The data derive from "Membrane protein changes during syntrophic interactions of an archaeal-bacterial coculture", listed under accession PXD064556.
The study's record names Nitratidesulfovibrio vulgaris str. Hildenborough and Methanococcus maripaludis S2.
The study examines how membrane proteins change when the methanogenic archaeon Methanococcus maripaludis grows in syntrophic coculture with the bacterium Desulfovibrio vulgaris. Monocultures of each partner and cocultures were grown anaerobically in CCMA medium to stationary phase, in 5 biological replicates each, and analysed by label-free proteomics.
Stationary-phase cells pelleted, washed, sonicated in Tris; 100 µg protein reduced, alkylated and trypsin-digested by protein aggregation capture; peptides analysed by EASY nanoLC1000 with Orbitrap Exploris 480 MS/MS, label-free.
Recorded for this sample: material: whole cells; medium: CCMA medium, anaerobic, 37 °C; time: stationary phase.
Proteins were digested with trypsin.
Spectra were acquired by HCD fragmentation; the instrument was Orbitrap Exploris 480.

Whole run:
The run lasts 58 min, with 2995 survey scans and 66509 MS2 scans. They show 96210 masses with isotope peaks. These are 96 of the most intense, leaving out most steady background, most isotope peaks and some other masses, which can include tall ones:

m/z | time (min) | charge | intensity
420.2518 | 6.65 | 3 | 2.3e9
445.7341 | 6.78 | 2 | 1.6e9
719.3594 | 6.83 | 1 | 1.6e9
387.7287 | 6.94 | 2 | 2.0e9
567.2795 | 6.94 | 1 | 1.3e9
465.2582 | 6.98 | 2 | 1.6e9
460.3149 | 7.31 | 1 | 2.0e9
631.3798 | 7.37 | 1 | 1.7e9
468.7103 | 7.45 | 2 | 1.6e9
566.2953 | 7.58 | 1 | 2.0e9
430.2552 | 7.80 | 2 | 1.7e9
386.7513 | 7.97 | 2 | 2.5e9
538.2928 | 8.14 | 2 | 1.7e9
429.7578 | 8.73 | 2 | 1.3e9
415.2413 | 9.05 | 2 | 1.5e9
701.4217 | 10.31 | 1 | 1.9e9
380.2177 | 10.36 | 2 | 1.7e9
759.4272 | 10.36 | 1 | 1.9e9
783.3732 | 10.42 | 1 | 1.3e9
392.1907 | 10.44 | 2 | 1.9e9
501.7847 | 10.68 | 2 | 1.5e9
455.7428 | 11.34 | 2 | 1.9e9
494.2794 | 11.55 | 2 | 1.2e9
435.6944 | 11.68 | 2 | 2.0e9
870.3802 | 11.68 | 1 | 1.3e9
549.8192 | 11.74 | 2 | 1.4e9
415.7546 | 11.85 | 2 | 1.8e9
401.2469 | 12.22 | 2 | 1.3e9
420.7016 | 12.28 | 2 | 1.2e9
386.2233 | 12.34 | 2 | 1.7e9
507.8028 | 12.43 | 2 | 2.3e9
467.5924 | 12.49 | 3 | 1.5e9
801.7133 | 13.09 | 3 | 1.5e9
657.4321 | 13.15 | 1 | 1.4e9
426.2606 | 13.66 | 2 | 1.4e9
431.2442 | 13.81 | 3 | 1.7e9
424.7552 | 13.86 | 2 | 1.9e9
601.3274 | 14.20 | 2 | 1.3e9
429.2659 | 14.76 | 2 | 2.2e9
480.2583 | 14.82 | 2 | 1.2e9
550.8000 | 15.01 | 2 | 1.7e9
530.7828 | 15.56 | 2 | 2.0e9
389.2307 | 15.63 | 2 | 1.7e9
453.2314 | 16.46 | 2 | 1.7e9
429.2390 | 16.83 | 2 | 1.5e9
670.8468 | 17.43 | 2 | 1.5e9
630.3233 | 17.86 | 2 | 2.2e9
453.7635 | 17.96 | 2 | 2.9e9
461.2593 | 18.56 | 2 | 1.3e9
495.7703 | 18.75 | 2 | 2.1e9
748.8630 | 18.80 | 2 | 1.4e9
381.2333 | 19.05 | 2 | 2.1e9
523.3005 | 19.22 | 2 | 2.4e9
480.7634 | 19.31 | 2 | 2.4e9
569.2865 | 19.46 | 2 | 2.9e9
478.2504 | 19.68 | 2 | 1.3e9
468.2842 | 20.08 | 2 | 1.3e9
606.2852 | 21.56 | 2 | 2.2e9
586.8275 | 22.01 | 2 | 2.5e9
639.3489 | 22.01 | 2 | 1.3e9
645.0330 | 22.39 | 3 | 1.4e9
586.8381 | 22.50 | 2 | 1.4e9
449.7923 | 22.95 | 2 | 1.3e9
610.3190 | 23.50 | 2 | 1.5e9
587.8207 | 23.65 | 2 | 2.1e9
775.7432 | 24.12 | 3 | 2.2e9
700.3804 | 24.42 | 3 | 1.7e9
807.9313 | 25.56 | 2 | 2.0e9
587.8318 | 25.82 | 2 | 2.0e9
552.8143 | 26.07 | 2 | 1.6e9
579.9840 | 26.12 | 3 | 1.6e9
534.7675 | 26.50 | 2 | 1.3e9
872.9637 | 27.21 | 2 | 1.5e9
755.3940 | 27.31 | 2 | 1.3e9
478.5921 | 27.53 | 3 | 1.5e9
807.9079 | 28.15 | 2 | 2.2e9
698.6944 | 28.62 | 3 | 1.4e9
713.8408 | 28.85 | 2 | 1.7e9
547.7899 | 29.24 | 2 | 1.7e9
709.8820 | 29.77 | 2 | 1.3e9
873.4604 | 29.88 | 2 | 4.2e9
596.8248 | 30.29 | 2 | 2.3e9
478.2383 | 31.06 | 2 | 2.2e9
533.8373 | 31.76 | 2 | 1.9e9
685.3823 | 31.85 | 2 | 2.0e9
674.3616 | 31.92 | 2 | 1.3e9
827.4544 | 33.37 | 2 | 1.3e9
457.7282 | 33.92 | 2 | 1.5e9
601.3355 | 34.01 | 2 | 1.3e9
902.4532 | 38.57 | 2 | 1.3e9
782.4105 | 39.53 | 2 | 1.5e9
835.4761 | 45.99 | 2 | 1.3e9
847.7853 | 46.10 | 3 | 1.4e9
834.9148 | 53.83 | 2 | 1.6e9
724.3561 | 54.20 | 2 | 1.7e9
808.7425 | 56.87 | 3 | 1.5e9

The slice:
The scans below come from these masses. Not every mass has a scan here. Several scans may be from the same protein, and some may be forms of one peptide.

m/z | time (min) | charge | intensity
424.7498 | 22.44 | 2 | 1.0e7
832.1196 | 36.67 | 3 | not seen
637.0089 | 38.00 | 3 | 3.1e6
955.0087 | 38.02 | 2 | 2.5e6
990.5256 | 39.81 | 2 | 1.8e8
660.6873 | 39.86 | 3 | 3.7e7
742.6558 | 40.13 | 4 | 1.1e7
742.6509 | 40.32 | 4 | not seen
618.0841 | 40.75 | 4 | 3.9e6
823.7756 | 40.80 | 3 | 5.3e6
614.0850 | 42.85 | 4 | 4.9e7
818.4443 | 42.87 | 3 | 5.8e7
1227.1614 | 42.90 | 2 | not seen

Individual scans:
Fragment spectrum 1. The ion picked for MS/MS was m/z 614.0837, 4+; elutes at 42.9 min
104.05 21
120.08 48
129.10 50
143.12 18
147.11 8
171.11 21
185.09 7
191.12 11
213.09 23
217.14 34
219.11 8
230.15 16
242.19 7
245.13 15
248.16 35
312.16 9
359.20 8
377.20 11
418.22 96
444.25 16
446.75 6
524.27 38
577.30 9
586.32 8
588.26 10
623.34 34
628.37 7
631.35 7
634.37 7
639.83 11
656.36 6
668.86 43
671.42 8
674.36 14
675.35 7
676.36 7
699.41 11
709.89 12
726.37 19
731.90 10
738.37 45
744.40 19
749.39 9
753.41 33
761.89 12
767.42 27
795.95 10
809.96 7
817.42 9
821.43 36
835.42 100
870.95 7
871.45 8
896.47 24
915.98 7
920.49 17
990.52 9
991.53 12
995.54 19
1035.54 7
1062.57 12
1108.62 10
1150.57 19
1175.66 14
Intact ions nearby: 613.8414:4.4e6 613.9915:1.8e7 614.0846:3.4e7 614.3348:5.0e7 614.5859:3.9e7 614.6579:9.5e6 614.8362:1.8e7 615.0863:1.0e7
Call: MLTKAEFVAALKDSLPDVFETK 99%
Protein: DNA-binding protein HU (hup-4, Q725K7, Nitratidesulfovibrio vulgaris)
Peak labels: 835.42 -> y7, 418.22 -> y7++, 129.10 -> y1-H2O, 120.08 -> imm F, 738.37 -> y6, 524.27 -> y4, 821.43 -> b7, 248.16 -> y2, 217.14 -> a2, 623.34 -> y5, 753.41 -> b14++, 767.42 -> y14++, 213.09 -> internal-PD, 104.05 -> imm M, 1150.57 -> y10, 744.40 -> b14-H2O++, 920.49 -> b8, 444.25 -> internal-LKDS, 230.15 -> y2-H2O, 245.13 -> b2, 1175.66 -> b11, 674.36 -> b6, 709.89 -> b13++, 1062.57 -> b10, 991.53 -> b9, 639.83 -> y11++, 377.20 -> y3, 731.90 -> y13++, 312.16 -> internal-PDV, 990.52 -> y18++, 147.11 -> y1, 359.20 -> y3-H2O, 809.96 -> b15++, 185.09 -> internal-PD-CO, 915.98 -> b17++, 1035.54 -> y9, 242.19 -> internal-LK
Apparently also in the isolation window: VAFADPMLVFDFSKPR, charge 3, m/z 613.99; its peaks: 171.11 -> b2, 634.37 -> y5, 749.39 -> y6, 896.47 -> y7, 995.54 -> y8, 1108.62 -> y9

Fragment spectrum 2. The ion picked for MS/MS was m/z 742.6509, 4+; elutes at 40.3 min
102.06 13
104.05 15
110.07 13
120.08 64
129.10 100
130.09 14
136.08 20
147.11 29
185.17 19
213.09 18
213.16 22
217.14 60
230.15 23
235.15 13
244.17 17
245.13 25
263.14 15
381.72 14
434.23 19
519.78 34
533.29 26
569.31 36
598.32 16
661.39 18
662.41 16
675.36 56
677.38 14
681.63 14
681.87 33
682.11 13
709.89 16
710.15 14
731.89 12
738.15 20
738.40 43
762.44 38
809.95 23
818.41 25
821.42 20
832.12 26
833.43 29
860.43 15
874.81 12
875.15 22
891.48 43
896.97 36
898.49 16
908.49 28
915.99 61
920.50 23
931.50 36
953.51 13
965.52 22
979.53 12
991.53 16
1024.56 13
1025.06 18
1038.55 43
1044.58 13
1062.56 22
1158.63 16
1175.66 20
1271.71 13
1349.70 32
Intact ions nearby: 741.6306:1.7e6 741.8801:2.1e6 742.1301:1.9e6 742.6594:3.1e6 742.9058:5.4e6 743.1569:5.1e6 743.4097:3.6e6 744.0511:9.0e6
Compared with scan 1, this peptide measures about 514.27 Da heavier. Shared peaks include that scan's b8, b9, b10, b11, b13++, b15++, b17++ and y1. Moved by the same mass, divided by the ion's charge: scan 1's y2 to 762.44 (y7 here), y3 to 891.48 (y8 here), y4 to 1038.55 (y9 here), y7 to 1349.70 (y12 here), y7++ to 675.36 (y12++ here).
Call: MLTKAEFVAALKDSLPDVFETKVSAEK 99%
Protein: DNA-binding protein HU (hup-4, Q725K7, Nitratidesulfovibrio vulgaris)
Peak labels: 129.10 -> y1-H2O, 120.08 -> imm F, 915.99 -> b17++, 217.14 -> a2, 675.36 -> y12++, 738.40 -> prec-NH3++++, 1038.55 -> y9, 891.48 -> y8, 762.44 -> y7, 569.31 -> y10++, 896.97 -> y16++, 519.78 -> y9++, 1349.70 -> y12, 147.11 -> y1, 908.49 -> y25+++, 533.29 -> y5, 832.12 -> y23+++, 245.13 -> b2, 230.15 -> internal-TK, 809.95 -> b15++, 920.50 -> b8, 1062.56 -> b10, 965.52 -> b18++, 875.15 -> y24+++ isotope, 821.42 -> b7, 738.15 -> prec-H2O++++, 1175.66 -> b11, 434.23 -> y4, 1025.06 -> y19++ isotope, 213.09 -> internal-PD, 661.39 -> y6, 1158.63 -> b11-NH3, 598.32 -> y16+++, 709.89 -> b13++, 991.53 -> b9, 104.05 -> imm M, 130.09 -> y1-NH3, 381.72 -> y7++, 102.06 -> imm E, 953.51 -> y17++, 1024.56 -> y19++, 874.81 -> y24+++, 731.89 -> y13++

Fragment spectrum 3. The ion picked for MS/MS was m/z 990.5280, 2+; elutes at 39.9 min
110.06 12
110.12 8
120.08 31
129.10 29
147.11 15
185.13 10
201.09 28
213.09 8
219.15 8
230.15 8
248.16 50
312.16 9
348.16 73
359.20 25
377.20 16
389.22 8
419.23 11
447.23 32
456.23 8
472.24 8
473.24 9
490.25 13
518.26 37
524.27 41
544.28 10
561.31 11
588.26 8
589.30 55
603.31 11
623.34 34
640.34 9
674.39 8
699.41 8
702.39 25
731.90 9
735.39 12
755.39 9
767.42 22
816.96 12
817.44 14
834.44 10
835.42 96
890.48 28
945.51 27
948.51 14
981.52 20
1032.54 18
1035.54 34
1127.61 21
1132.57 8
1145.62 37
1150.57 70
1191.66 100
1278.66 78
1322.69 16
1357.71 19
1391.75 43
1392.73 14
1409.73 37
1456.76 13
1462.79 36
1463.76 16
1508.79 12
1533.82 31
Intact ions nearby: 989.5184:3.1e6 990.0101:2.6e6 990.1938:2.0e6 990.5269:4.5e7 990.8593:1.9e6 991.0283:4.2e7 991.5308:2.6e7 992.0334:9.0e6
Against scan 1, this peptide measures about 473.26 Da lighter. The peaks in common include scan 1's y3, y4, y5, y7, y9, y10, y13++ and y14++. Shifted by that mass: that scan's b7 to 348.16 (b3 here), b8 to 447.23 (b4 here), b9 to 518.26 (b5 here), b10 to 589.30 (b6 here), b11 to 702.39 (b7 here).
Call: AEFVAALKDSLPDVFETK 99%
Protein: DNA-binding protein HU (hup-4, Q725K7, Nitratidesulfovibrio vulgaris)
Peak labels: 835.42 -> y7, 1278.66 -> y11, 348.16 -> b3, 1150.57 -> y10, 589.30 -> b6, 248.16 -> y2, 1391.75 -> y12, 524.27 -> y4, 518.26 -> b5, 1145.62 -> b11, 1462.79 -> y13, 1035.54 -> y9, 623.34 -> y5, 447.23 -> b4, 1533.82 -> y14, 120.08 -> imm F, 129.10 -> y1-H2O, 201.09 -> b2, 890.48 -> y16++, 945.51 -> b9, 702.39 -> b7, 767.42 -> y14++, 1127.61 -> b11-H2O, 981.52 -> prec-H2O++, 1357.71 -> b13, 1032.54 -> b10, 377.20 -> y3, 147.11 -> y1, 948.51 -> y8, 816.96 -> y15++, 561.31 -> a6, 419.23 -> a4, 312.16 -> internal-PDV, 731.90 -> y13++, 213.09 -> internal-PD, 230.15 -> y2-H2O, 674.39 -> a7, 1132.57 -> y10-H2O, 389.22 -> internal-FVAA
Apparently also in the isolation window: AIASEVSMPFIVYNVPSR, charge 2, m/z 990.53; its peaks: 185.13 -> b2, 472.24 -> b5, 1191.66 -> y10, 1322.69 -> y11, 1409.73 -> y12

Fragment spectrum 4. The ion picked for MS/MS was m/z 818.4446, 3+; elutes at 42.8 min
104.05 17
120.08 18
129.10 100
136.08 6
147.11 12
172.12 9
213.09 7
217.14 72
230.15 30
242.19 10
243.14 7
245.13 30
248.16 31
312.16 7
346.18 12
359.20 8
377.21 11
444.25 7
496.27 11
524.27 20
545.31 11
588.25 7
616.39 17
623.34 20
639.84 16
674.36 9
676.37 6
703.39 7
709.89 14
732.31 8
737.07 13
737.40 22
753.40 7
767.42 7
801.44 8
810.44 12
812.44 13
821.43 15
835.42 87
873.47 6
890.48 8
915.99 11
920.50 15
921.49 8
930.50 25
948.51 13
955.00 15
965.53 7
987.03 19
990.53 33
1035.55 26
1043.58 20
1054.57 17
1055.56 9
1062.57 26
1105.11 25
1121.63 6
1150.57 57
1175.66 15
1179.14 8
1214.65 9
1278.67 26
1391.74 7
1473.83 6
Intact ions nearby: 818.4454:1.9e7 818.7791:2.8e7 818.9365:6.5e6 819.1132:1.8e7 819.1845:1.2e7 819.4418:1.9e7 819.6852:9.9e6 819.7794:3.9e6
The same neutral mass as scan 1, at another charge and at about the same time. Recurring here: that scan's y4, y5, y7, y9, y10, y11++, y14++ and y18++.
Call: MLTKAEFVAALKDSLPDVFETK 99%
Protein: DNA-binding protein HU (hup-4, Q725K7, Nitratidesulfovibrio vulgaris)
Peak labels: 129.10 -> y1-H2O, 835.42 -> y7, 217.14 -> a2, 1150.57 -> y10, 990.53 -> y18++, 248.16 -> y2, 245.13 -> b2, 230.15 -> y2-H2O, 1278.67 -> y11, 1062.57 -> b10, 1035.55 -> y9, 1105.11 -> y20++, 930.50 -> y8-H2O, 737.40 -> y20+++ isotope, 524.27 -> y4, 623.34 -> y5, 120.08 -> imm F, 104.05 -> imm M, 1054.57 -> y19++, 639.84 -> y11++, 955.00 -> y17++, 821.43 -> b7, 920.50 -> b8, 1175.66 -> b11, 709.89 -> b13++, 812.44 -> prec-H2O+++, 948.51 -> y8, 737.07 -> y20+++, 147.11 -> y1, 346.18 -> b3, 496.27 -> b9++, 915.99 -> b17++, 377.21 -> y3, 545.31 -> b5, 242.19 -> internal-LK, 674.36 -> b6, 890.48 -> y16++, 801.44 -> b15-NH3++, 359.20 -> y3-H2O, 767.42 -> y14++, 1391.74 -> y12, 312.16 -> internal-PDV, 753.40 -> b14++, 213.09 -> internal-PD, 703.39 -> y19+++, 965.53 -> b18++, 444.25 -> internal-LKDS

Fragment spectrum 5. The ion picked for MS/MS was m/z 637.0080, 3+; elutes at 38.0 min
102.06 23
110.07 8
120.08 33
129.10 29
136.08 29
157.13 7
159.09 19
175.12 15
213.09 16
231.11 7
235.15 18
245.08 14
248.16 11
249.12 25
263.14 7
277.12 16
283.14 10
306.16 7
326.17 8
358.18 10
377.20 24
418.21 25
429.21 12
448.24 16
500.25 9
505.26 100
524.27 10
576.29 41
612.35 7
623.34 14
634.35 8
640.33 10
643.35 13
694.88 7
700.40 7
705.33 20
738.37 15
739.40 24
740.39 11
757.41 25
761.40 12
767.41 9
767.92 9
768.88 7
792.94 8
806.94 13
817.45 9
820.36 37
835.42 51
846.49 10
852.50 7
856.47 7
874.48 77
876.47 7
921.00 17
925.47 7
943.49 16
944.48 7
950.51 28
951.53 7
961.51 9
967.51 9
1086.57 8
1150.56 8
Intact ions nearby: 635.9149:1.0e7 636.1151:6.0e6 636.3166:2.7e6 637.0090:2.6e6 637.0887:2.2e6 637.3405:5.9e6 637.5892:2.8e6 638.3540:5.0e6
Compared with scan 3, the neutral mass is about 71.04 Da lighter. Recurring here: that scan's y2, y3, y4, y5, y7, y10 and y14++. Shifted by that mass: that scan's b3 to 277.12 (b2 here), b9 to 874.48 (b8 here), b10 to 961.51 (b9 here).
Call: EFVAALKDSLPDVFETK 99%
Protein: DNA-binding protein HU (hup-4, Q725K7, Nitratidesulfovibrio vulgaris)
Peak labels: 874.48 -> b8, 835.42 -> y7, 120.08 -> imm F, 129.10 -> y1-H2O, 249.12 -> a2, 418.21 -> y7++, 377.20 -> y3, 102.06 -> a1, 943.49 -> b9-H2O, 277.12 -> b2, 738.37 -> y6, 623.34 -> y5, 429.21 -> b4-H2O, 248.16 -> y2, 524.27 -> y4, 358.18 -> b3-H2O, 500.25 -> b5-H2O, 961.51 -> b9, 767.41 -> y14++, 326.17 -> internal-LPD, 1150.56 -> y10, 856.47 -> b8-H2O, 944.48 -> b9-NH3

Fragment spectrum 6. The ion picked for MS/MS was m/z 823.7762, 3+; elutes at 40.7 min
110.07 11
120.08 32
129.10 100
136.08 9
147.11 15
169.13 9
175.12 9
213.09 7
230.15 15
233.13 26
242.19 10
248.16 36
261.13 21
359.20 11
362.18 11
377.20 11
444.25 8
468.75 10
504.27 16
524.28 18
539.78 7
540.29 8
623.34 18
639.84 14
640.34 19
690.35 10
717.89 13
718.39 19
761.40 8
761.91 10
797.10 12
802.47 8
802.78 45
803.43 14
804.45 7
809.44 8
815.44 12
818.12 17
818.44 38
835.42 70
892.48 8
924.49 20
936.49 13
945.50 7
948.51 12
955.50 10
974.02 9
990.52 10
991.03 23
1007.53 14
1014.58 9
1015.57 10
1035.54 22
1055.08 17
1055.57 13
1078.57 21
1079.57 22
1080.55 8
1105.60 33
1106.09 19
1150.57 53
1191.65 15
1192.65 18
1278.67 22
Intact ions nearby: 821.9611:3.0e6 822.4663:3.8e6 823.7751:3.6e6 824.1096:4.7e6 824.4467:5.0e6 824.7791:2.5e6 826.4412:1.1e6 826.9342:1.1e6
Against scan 4, the neutral mass is about 15.99 Da heavier. The peaks in common include that scan's y5, y7, y8, y9, y10, y11, y11++ and y18++. Moved by the same mass, divided by the ion's charge: scan 4's b2 to 261.13, b3 to 362.18, b6 to 690.35, b8 to 936.49, b9++ to 504.27.
Call: M(+15.99)LTKAEFVAALKDSLPDVFETK 99%
Protein: DNA-binding protein HU (hup-4, Q725K7, Nitratidesulfovibrio vulgaris)
Peak labels: 129.10 -> y1-H2O, 835.42 -> y7, 1150.57 -> y10, 248.16 -> y2, 120.08 -> imm F, 233.13 -> a2, 1278.67 -> y11, 1035.54 -> y9, 1079.57 -> b10 isotope, 1078.57 -> b10, 261.13 -> b2, 718.39 -> b13++ isotope, 640.34 -> y11++ isotope, 524.28 -> y4, 623.34 -> y5, 504.27 -> b9++, 230.15 -> y2-H2O, 1191.65 -> b11, 147.11 -> y1, 639.84 -> y11++, 1007.53 -> b9, 936.49 -> b8, 717.89 -> b13++, 948.51 -> y8, 359.20 -> y3-H2O, 377.20 -> y3, 362.18 -> b3, 761.91 -> b14++ isotope, 468.75 -> b8++, 690.35 -> b6, 242.19 -> internal-LK, 990.52 -> y18++, 444.25 -> internal-LKDS, 761.40 -> b14++, 540.29 -> b10++ isotope, 809.44 -> b15-NH3++, 213.09 -> internal-PD, 539.78 -> b10++

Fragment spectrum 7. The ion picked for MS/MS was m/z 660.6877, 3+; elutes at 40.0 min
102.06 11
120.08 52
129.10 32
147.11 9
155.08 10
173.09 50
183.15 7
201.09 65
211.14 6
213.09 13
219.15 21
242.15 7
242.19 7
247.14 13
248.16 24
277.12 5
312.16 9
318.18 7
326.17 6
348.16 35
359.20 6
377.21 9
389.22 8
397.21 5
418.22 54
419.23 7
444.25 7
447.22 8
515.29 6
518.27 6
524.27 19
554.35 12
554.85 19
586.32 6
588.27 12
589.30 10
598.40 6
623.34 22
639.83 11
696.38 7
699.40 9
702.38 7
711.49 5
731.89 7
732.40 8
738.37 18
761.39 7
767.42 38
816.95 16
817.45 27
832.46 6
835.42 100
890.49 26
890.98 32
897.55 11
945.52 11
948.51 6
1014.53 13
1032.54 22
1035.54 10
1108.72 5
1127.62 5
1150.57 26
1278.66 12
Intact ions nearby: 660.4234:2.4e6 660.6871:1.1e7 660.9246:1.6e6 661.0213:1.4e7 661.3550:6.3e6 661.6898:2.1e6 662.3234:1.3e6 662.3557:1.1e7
Same neutral mass as scan 3, at another charge and at about the same time. Shared peaks include scan 3's y8, y9, y10, y11, y13++, y14++, y15++ and y16++.
Call: AEFVAALKDSLPDVFETK 99%
Protein: DNA-binding protein HU (hup-4, Q725K7, Nitratidesulfovibrio vulgaris)
Peak labels: 835.42 -> y7, 201.09 -> b2, 418.22 -> y7++, 120.08 -> imm F, 173.09 -> a2, 767.42 -> y14++, 348.16 -> b3, 890.98 -> y16++ isotope, 129.10 -> y1-H2O, 817.45 -> y15++ isotope, 890.49 -> y16++, 1150.57 -> y10, 248.16 -> y2, 1032.54 -> b10, 623.34 -> y5, 219.15 -> internal-FV-CO, 524.27 -> y4, 738.37 -> y6, 816.95 -> y15++, 213.09 -> internal-PD, 1014.53 -> b10-H2O, 247.14 -> internal-FV, 1278.66 -> y11, 588.27 -> internal-PDVFE, 102.06 -> imm E, 639.83 -> y11++, 1035.54 -> y9, 589.30 -> b6, 147.11 -> y1, 312.16 -> internal-PDV, 377.21 -> y3, 389.22 -> internal-FVAA, 447.22 -> b4, 732.40 -> y13++ isotope, 183.15 -> internal-LP-CO, 318.18 -> internal-FVA, 696.38 -> y12++, 419.23 -> a4, 702.38 -> b7, 242.15 -> internal-VAA, 242.19 -> internal-LK, 731.89 -> y13++, 444.25 -> internal-LKDS, 948.51 -> y8, 211.14 -> internal-LP, 326.17 -> internal-LPD, 518.27 -> b5, 359.20 -> y3-H2O, 277.12 -> internal-EF, 1127.62 -> b11-H2O

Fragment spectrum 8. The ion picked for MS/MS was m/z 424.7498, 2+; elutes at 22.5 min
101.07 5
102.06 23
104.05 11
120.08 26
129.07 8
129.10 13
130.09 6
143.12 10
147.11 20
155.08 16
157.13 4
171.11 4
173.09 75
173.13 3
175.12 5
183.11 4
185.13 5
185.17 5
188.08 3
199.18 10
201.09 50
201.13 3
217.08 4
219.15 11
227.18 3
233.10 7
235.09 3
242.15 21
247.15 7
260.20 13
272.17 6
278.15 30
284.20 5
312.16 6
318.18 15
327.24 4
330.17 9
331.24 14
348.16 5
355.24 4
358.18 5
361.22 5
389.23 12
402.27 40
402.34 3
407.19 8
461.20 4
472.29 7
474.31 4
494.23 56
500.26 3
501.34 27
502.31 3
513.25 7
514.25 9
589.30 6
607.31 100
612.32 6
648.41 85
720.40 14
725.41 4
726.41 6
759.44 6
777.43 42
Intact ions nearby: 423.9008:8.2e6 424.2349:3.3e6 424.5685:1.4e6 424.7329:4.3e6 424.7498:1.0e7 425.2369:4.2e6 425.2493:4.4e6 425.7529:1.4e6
Relative to scan 7, the neutral mass is about 1131.56 Da lighter. Shared peaks include that scan's b2, b3, b6 and y1.
Call: AEFVAALK 99%
Protein: DNA-binding protein HU (hup-4, Q725K7, Nitratidesulfovibrio vulgaris)
Peak labels: 648.41 -> y6, 173.09 -> a2, 201.09 -> b2, 402.27 -> y4, 501.34 -> y5, 120.08 -> imm F, 102.06 -> imm E, 147.11 -> y1, 318.18 -> internal-FVA, 331.24 -> y3, 129.10 -> y1-H2O, 260.20 -> y2, 389.23 -> y7++, 219.15 -> internal-FV-CO, 143.12 -> internal-VA-CO, 247.15 -> internal-FV, 589.30 -> b6, 130.09 -> y1-NH3, 759.44 -> y7-H2O, 348.16 -> b3, 185.13 -> internal-AL, 157.13 -> internal-AL-CO, 171.11 -> internal-VA, 500.26 -> b5-H2O
Apparently also in the isolation window: AGILSEMK, charge 2, m/z 424.73; its peaks: 129.07 -> b2, 242.15 -> b3, 278.15 -> y2, 355.24 -> b4, 494.23 -> y4, 607.31 -> y5, 720.40 -> y6

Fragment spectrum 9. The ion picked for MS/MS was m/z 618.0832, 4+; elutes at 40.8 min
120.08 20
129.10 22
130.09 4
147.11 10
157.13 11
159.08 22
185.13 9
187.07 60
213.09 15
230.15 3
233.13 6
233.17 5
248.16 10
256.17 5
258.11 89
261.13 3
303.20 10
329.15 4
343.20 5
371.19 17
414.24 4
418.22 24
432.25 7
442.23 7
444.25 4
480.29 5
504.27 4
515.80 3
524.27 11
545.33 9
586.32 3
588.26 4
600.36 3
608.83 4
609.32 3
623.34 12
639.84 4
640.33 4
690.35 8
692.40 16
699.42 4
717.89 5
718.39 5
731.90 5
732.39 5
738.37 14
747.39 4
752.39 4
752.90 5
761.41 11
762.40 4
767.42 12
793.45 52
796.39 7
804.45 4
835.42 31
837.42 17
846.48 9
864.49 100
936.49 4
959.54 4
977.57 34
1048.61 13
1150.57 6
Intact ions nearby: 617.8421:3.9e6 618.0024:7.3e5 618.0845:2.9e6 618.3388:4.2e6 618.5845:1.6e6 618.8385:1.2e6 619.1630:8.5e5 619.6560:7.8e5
The same neutral mass as scan 6, in a different charge state and at about the same time. Recurring here: that scan's b14++, y1, y2, y4, y5, y7, y10 and y11++.
Call: M(+15.99)LTKAEFVAALKDSLPDVFETK 99%
Protein: DNA-binding protein HU (hup-4, Q725K7, Nitratidesulfovibrio vulgaris)
Peak labels: 835.42 -> y7, 418.22 -> y7++, 129.10 -> y1-H2O, 120.08 -> imm F, 837.42 -> b7, 738.37 -> y6, 623.34 -> y5, 767.42 -> y14++, 524.27 -> y4, 761.41 -> b14++, 147.11 -> y1, 248.16 -> y2, 690.35 -> b6, 1150.57 -> y10, 233.13 -> a2, 732.39 -> y13++ isotope, 731.90 -> y13++, 752.90 -> b14-NH3++, 717.89 -> b13++, 256.17 -> internal-AAL, 504.27 -> b9++, 588.26 -> internal-PDVFE, 752.39 -> b14-H2O++, 130.09 -> y1-NH3, 639.84 -> y11++, 936.49 -> b8, 230.15 -> y2-H2O, 261.13 -> b2

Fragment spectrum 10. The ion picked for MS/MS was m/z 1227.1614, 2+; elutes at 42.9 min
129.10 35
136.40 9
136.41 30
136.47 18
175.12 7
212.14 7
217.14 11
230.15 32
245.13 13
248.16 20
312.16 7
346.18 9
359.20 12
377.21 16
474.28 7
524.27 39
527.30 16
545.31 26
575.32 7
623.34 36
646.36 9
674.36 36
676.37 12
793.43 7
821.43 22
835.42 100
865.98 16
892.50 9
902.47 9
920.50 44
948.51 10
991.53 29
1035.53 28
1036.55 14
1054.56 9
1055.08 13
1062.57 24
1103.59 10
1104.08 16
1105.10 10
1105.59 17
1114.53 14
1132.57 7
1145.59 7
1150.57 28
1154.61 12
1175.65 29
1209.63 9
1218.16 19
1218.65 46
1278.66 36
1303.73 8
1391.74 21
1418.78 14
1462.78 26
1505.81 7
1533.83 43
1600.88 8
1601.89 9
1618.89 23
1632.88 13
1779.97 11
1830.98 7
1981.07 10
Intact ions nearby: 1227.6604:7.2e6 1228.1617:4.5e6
The same neutral mass as scan 1, in a different charge state and at about the same time. Shared peaks include scan 1's b11, y2, y3, y4, y5, y7, y9 and y10.
Call: MLTKAEFVAALKDSLPDVFETK 99%
Protein: DNA-binding protein HU (hup-4, Q725K7, Nitratidesulfovibrio vulgaris)
Peak labels: 835.42 -> y7, 1218.65 -> prec-NH3++, 920.50 -> b8, 1533.83 -> y14, 524.27 -> y4, 623.34 -> y5, 674.36 -> b6, 1278.66 -> y11, 129.10 -> y1-H2O, 230.15 -> y2-H2O, 991.53 -> b9, 1175.65 -> b11, 1150.57 -> y10, 1035.53 -> y9, 545.31 -> b5, 1462.78 -> y13, 1062.57 -> b10, 1618.89 -> b15, 821.43 -> b7, 1391.74 -> y12, 248.16 -> y2, 1218.16 -> prec-H2O++, 1105.59 -> y20++ isotope, 377.21 -> y3, 527.30 -> b5-H2O, 1418.78 -> b13, 1632.88 -> y15, 245.13 -> b2, 359.20 -> y3-H2O, 217.14 -> a2, 1779.97 -> y16, 948.51 -> y8, 1103.59 -> b20++, 1105.10 -> y20++, 892.50 -> a8, 902.47 -> b8-H2O, 1601.89 -> b15-NH3, 1054.56 -> y19++, 646.36 -> a6, 346.18 -> b3, 1303.73 -> b12, 1600.88 -> b15-H2O, 1505.81 -> b14, 474.28 -> b4, 1145.59 -> b21-NH3++, 312.16 -> internal-PDV, 1830.98 -> b17, 793.43 -> a7, 1132.57 -> y10-H2O

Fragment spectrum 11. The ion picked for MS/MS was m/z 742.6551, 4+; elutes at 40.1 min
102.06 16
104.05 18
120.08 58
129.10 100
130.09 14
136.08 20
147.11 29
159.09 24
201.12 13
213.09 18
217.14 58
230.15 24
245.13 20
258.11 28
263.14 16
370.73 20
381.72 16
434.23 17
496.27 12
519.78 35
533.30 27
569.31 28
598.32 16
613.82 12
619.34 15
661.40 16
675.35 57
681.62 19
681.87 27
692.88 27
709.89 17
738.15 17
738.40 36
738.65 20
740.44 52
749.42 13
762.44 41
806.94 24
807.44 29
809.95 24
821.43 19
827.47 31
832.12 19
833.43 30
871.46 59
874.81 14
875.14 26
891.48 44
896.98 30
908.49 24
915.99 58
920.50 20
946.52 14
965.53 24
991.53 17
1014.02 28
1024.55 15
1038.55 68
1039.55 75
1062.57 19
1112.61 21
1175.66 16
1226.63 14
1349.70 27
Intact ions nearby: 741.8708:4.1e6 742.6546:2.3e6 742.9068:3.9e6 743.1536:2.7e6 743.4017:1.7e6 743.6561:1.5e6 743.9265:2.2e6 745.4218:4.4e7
The same precursor as scan 2 and at about the same time. Recurring here: scan 2's y12, y12++, y16++, y16+++, y19++, y23+++, y24+++ and y25+++.
Call: MLTKAEFVAALKDSLPDVFETKVSAEK 99%
Protein: DNA-binding protein HU (hup-4, Q725K7, Nitratidesulfovibrio vulgaris)
Peak labels: 129.10 -> y1-H2O, 1039.55 -> y9 isotope, 1038.55 -> y9, 217.14 -> a2, 120.08 -> imm F, 915.99 -> b17++, 675.35 -> y12++, 891.48 -> y8, 762.44 -> y7, 738.40 -> prec-NH3++++, 519.78 -> y9++, 896.98 -> y16++, 147.11 -> y1, 569.31 -> y10++, 533.30 -> y5, 681.87 -> y25++++ isotope, 1349.70 -> y12, 875.14 -> y24+++ isotope, 230.15 -> internal-TK, 965.53 -> b18++, 809.95 -> b15++, 908.49 -> y25+++, 738.65 -> prec-NH3++++ isotope, 245.13 -> b2, 920.50 -> b8, 832.12 -> y23+++, 681.62 -> y25++++, 1062.57 -> b10, 821.43 -> b7, 213.09 -> internal-PD, 104.05 -> imm M, 709.89 -> b13++, 991.53 -> b9, 434.23 -> y4, 738.15 -> prec-H2O++++, 598.32 -> y16+++, 102.06 -> imm E, 661.40 -> y6, 1175.66 -> b11, 381.72 -> y7++, 1024.55 -> y19++, 874.81 -> y24+++, 130.09 -> y1-NH3, 201.12 -> internal-SL, 496.27 -> b9++

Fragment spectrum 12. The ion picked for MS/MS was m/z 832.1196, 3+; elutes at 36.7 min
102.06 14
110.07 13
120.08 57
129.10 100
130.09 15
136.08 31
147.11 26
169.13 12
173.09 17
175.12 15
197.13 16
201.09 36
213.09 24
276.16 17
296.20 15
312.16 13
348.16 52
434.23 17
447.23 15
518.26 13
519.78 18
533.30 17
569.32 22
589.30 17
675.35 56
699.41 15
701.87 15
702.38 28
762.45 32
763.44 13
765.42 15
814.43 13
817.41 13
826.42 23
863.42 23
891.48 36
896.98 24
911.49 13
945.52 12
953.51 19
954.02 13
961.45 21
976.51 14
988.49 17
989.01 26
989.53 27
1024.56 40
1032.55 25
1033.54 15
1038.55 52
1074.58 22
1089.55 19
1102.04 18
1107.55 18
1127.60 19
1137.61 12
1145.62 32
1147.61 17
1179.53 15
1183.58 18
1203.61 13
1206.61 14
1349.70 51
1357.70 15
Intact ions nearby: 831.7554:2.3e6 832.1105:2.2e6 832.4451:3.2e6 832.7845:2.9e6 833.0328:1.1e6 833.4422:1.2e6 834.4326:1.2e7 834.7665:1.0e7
Compared with scan 2, this peptide measures about 473.24 Da lighter. Recurring here: scan 2's y9, y9++, y10++, y12, y12++, y16++, y17++ and y19++.
Call: AEFVAALKDSLPDVFETKVSAEK 90%
Protein: DNA-binding protein HU (hup-4, Q725K7, Nitratidesulfovibrio vulgaris)
Peak labels: 129.10 -> y1-H2O, 120.08 -> imm F, 675.35 -> y12++, 1038.55 -> y9, 348.16 -> b3, 1349.70 -> y12, 1024.56 -> y19++, 201.09 -> b2, 891.48 -> y8, 1145.62 -> b11, 762.45 -> y7, 702.38 -> b7, 147.11 -> y1, 1032.55 -> b10, 213.09 -> internal-PD, 896.98 -> y16++, 826.42 -> prec-NH3+++, 1074.58 -> b20++, 569.32 -> y10++, 953.51 -> y17++, 1127.60 -> b11-H2O, 519.78 -> y9++, 434.23 -> y4, 1147.61 -> y21++, 276.16 -> y2, 173.09 -> a2, 589.30 -> b6, 533.30 -> y5, 130.09 -> y1-NH3, 1357.70 -> b13, 447.23 -> b4, 765.42 -> y21+++, 102.06 -> imm E, 518.26 -> b5, 1203.61 -> y22-NH3++, 312.16 -> internal-PDV, 1137.61 -> y10

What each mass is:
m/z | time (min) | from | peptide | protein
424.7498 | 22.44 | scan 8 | AEFVAALK | hup-4
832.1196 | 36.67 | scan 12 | AEFVAALKDSLPDVFETKVSAEK | hup-4
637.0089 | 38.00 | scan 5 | EFVAALKDSLPDVFETK | hup-4
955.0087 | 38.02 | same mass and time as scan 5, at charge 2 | EFVAALKDSLPDVFETK | hup-4
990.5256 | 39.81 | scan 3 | AEFVAALKDSLPDVFETK | hup-4
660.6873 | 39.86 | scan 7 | AEFVAALKDSLPDVFETK | hup-4
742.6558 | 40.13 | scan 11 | MLTKAEFVAALKDSLPDVFETKVSAEK | hup-4
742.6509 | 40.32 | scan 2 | MLTKAEFVAALKDSLPDVFETKVSAEK | hup-4
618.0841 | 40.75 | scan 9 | M(+15.99)LTKAEFVAALKDSLPDVFETK | hup-4
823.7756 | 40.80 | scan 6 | M(+15.99)LTKAEFVAALKDSLPDVFETK | hup-4
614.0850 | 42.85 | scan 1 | MLTKAEFVAALKDSLPDVFETK | hup-4
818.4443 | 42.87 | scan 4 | MLTKAEFVAALKDSLPDVFETK | hup-4
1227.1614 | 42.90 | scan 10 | MLTKAEFVAALKDSLPDVFETK | hup-4

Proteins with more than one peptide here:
- Scans 1, 2, 3, 4, 5, 6, 7, 8, 9, 10, 11 and 12: 6 peptides of DNA-binding protein HU (hup-4, Q725K7, Nitratidesulfovibrio vulgaris). These scans cover residues 1-27 of its 95 residues.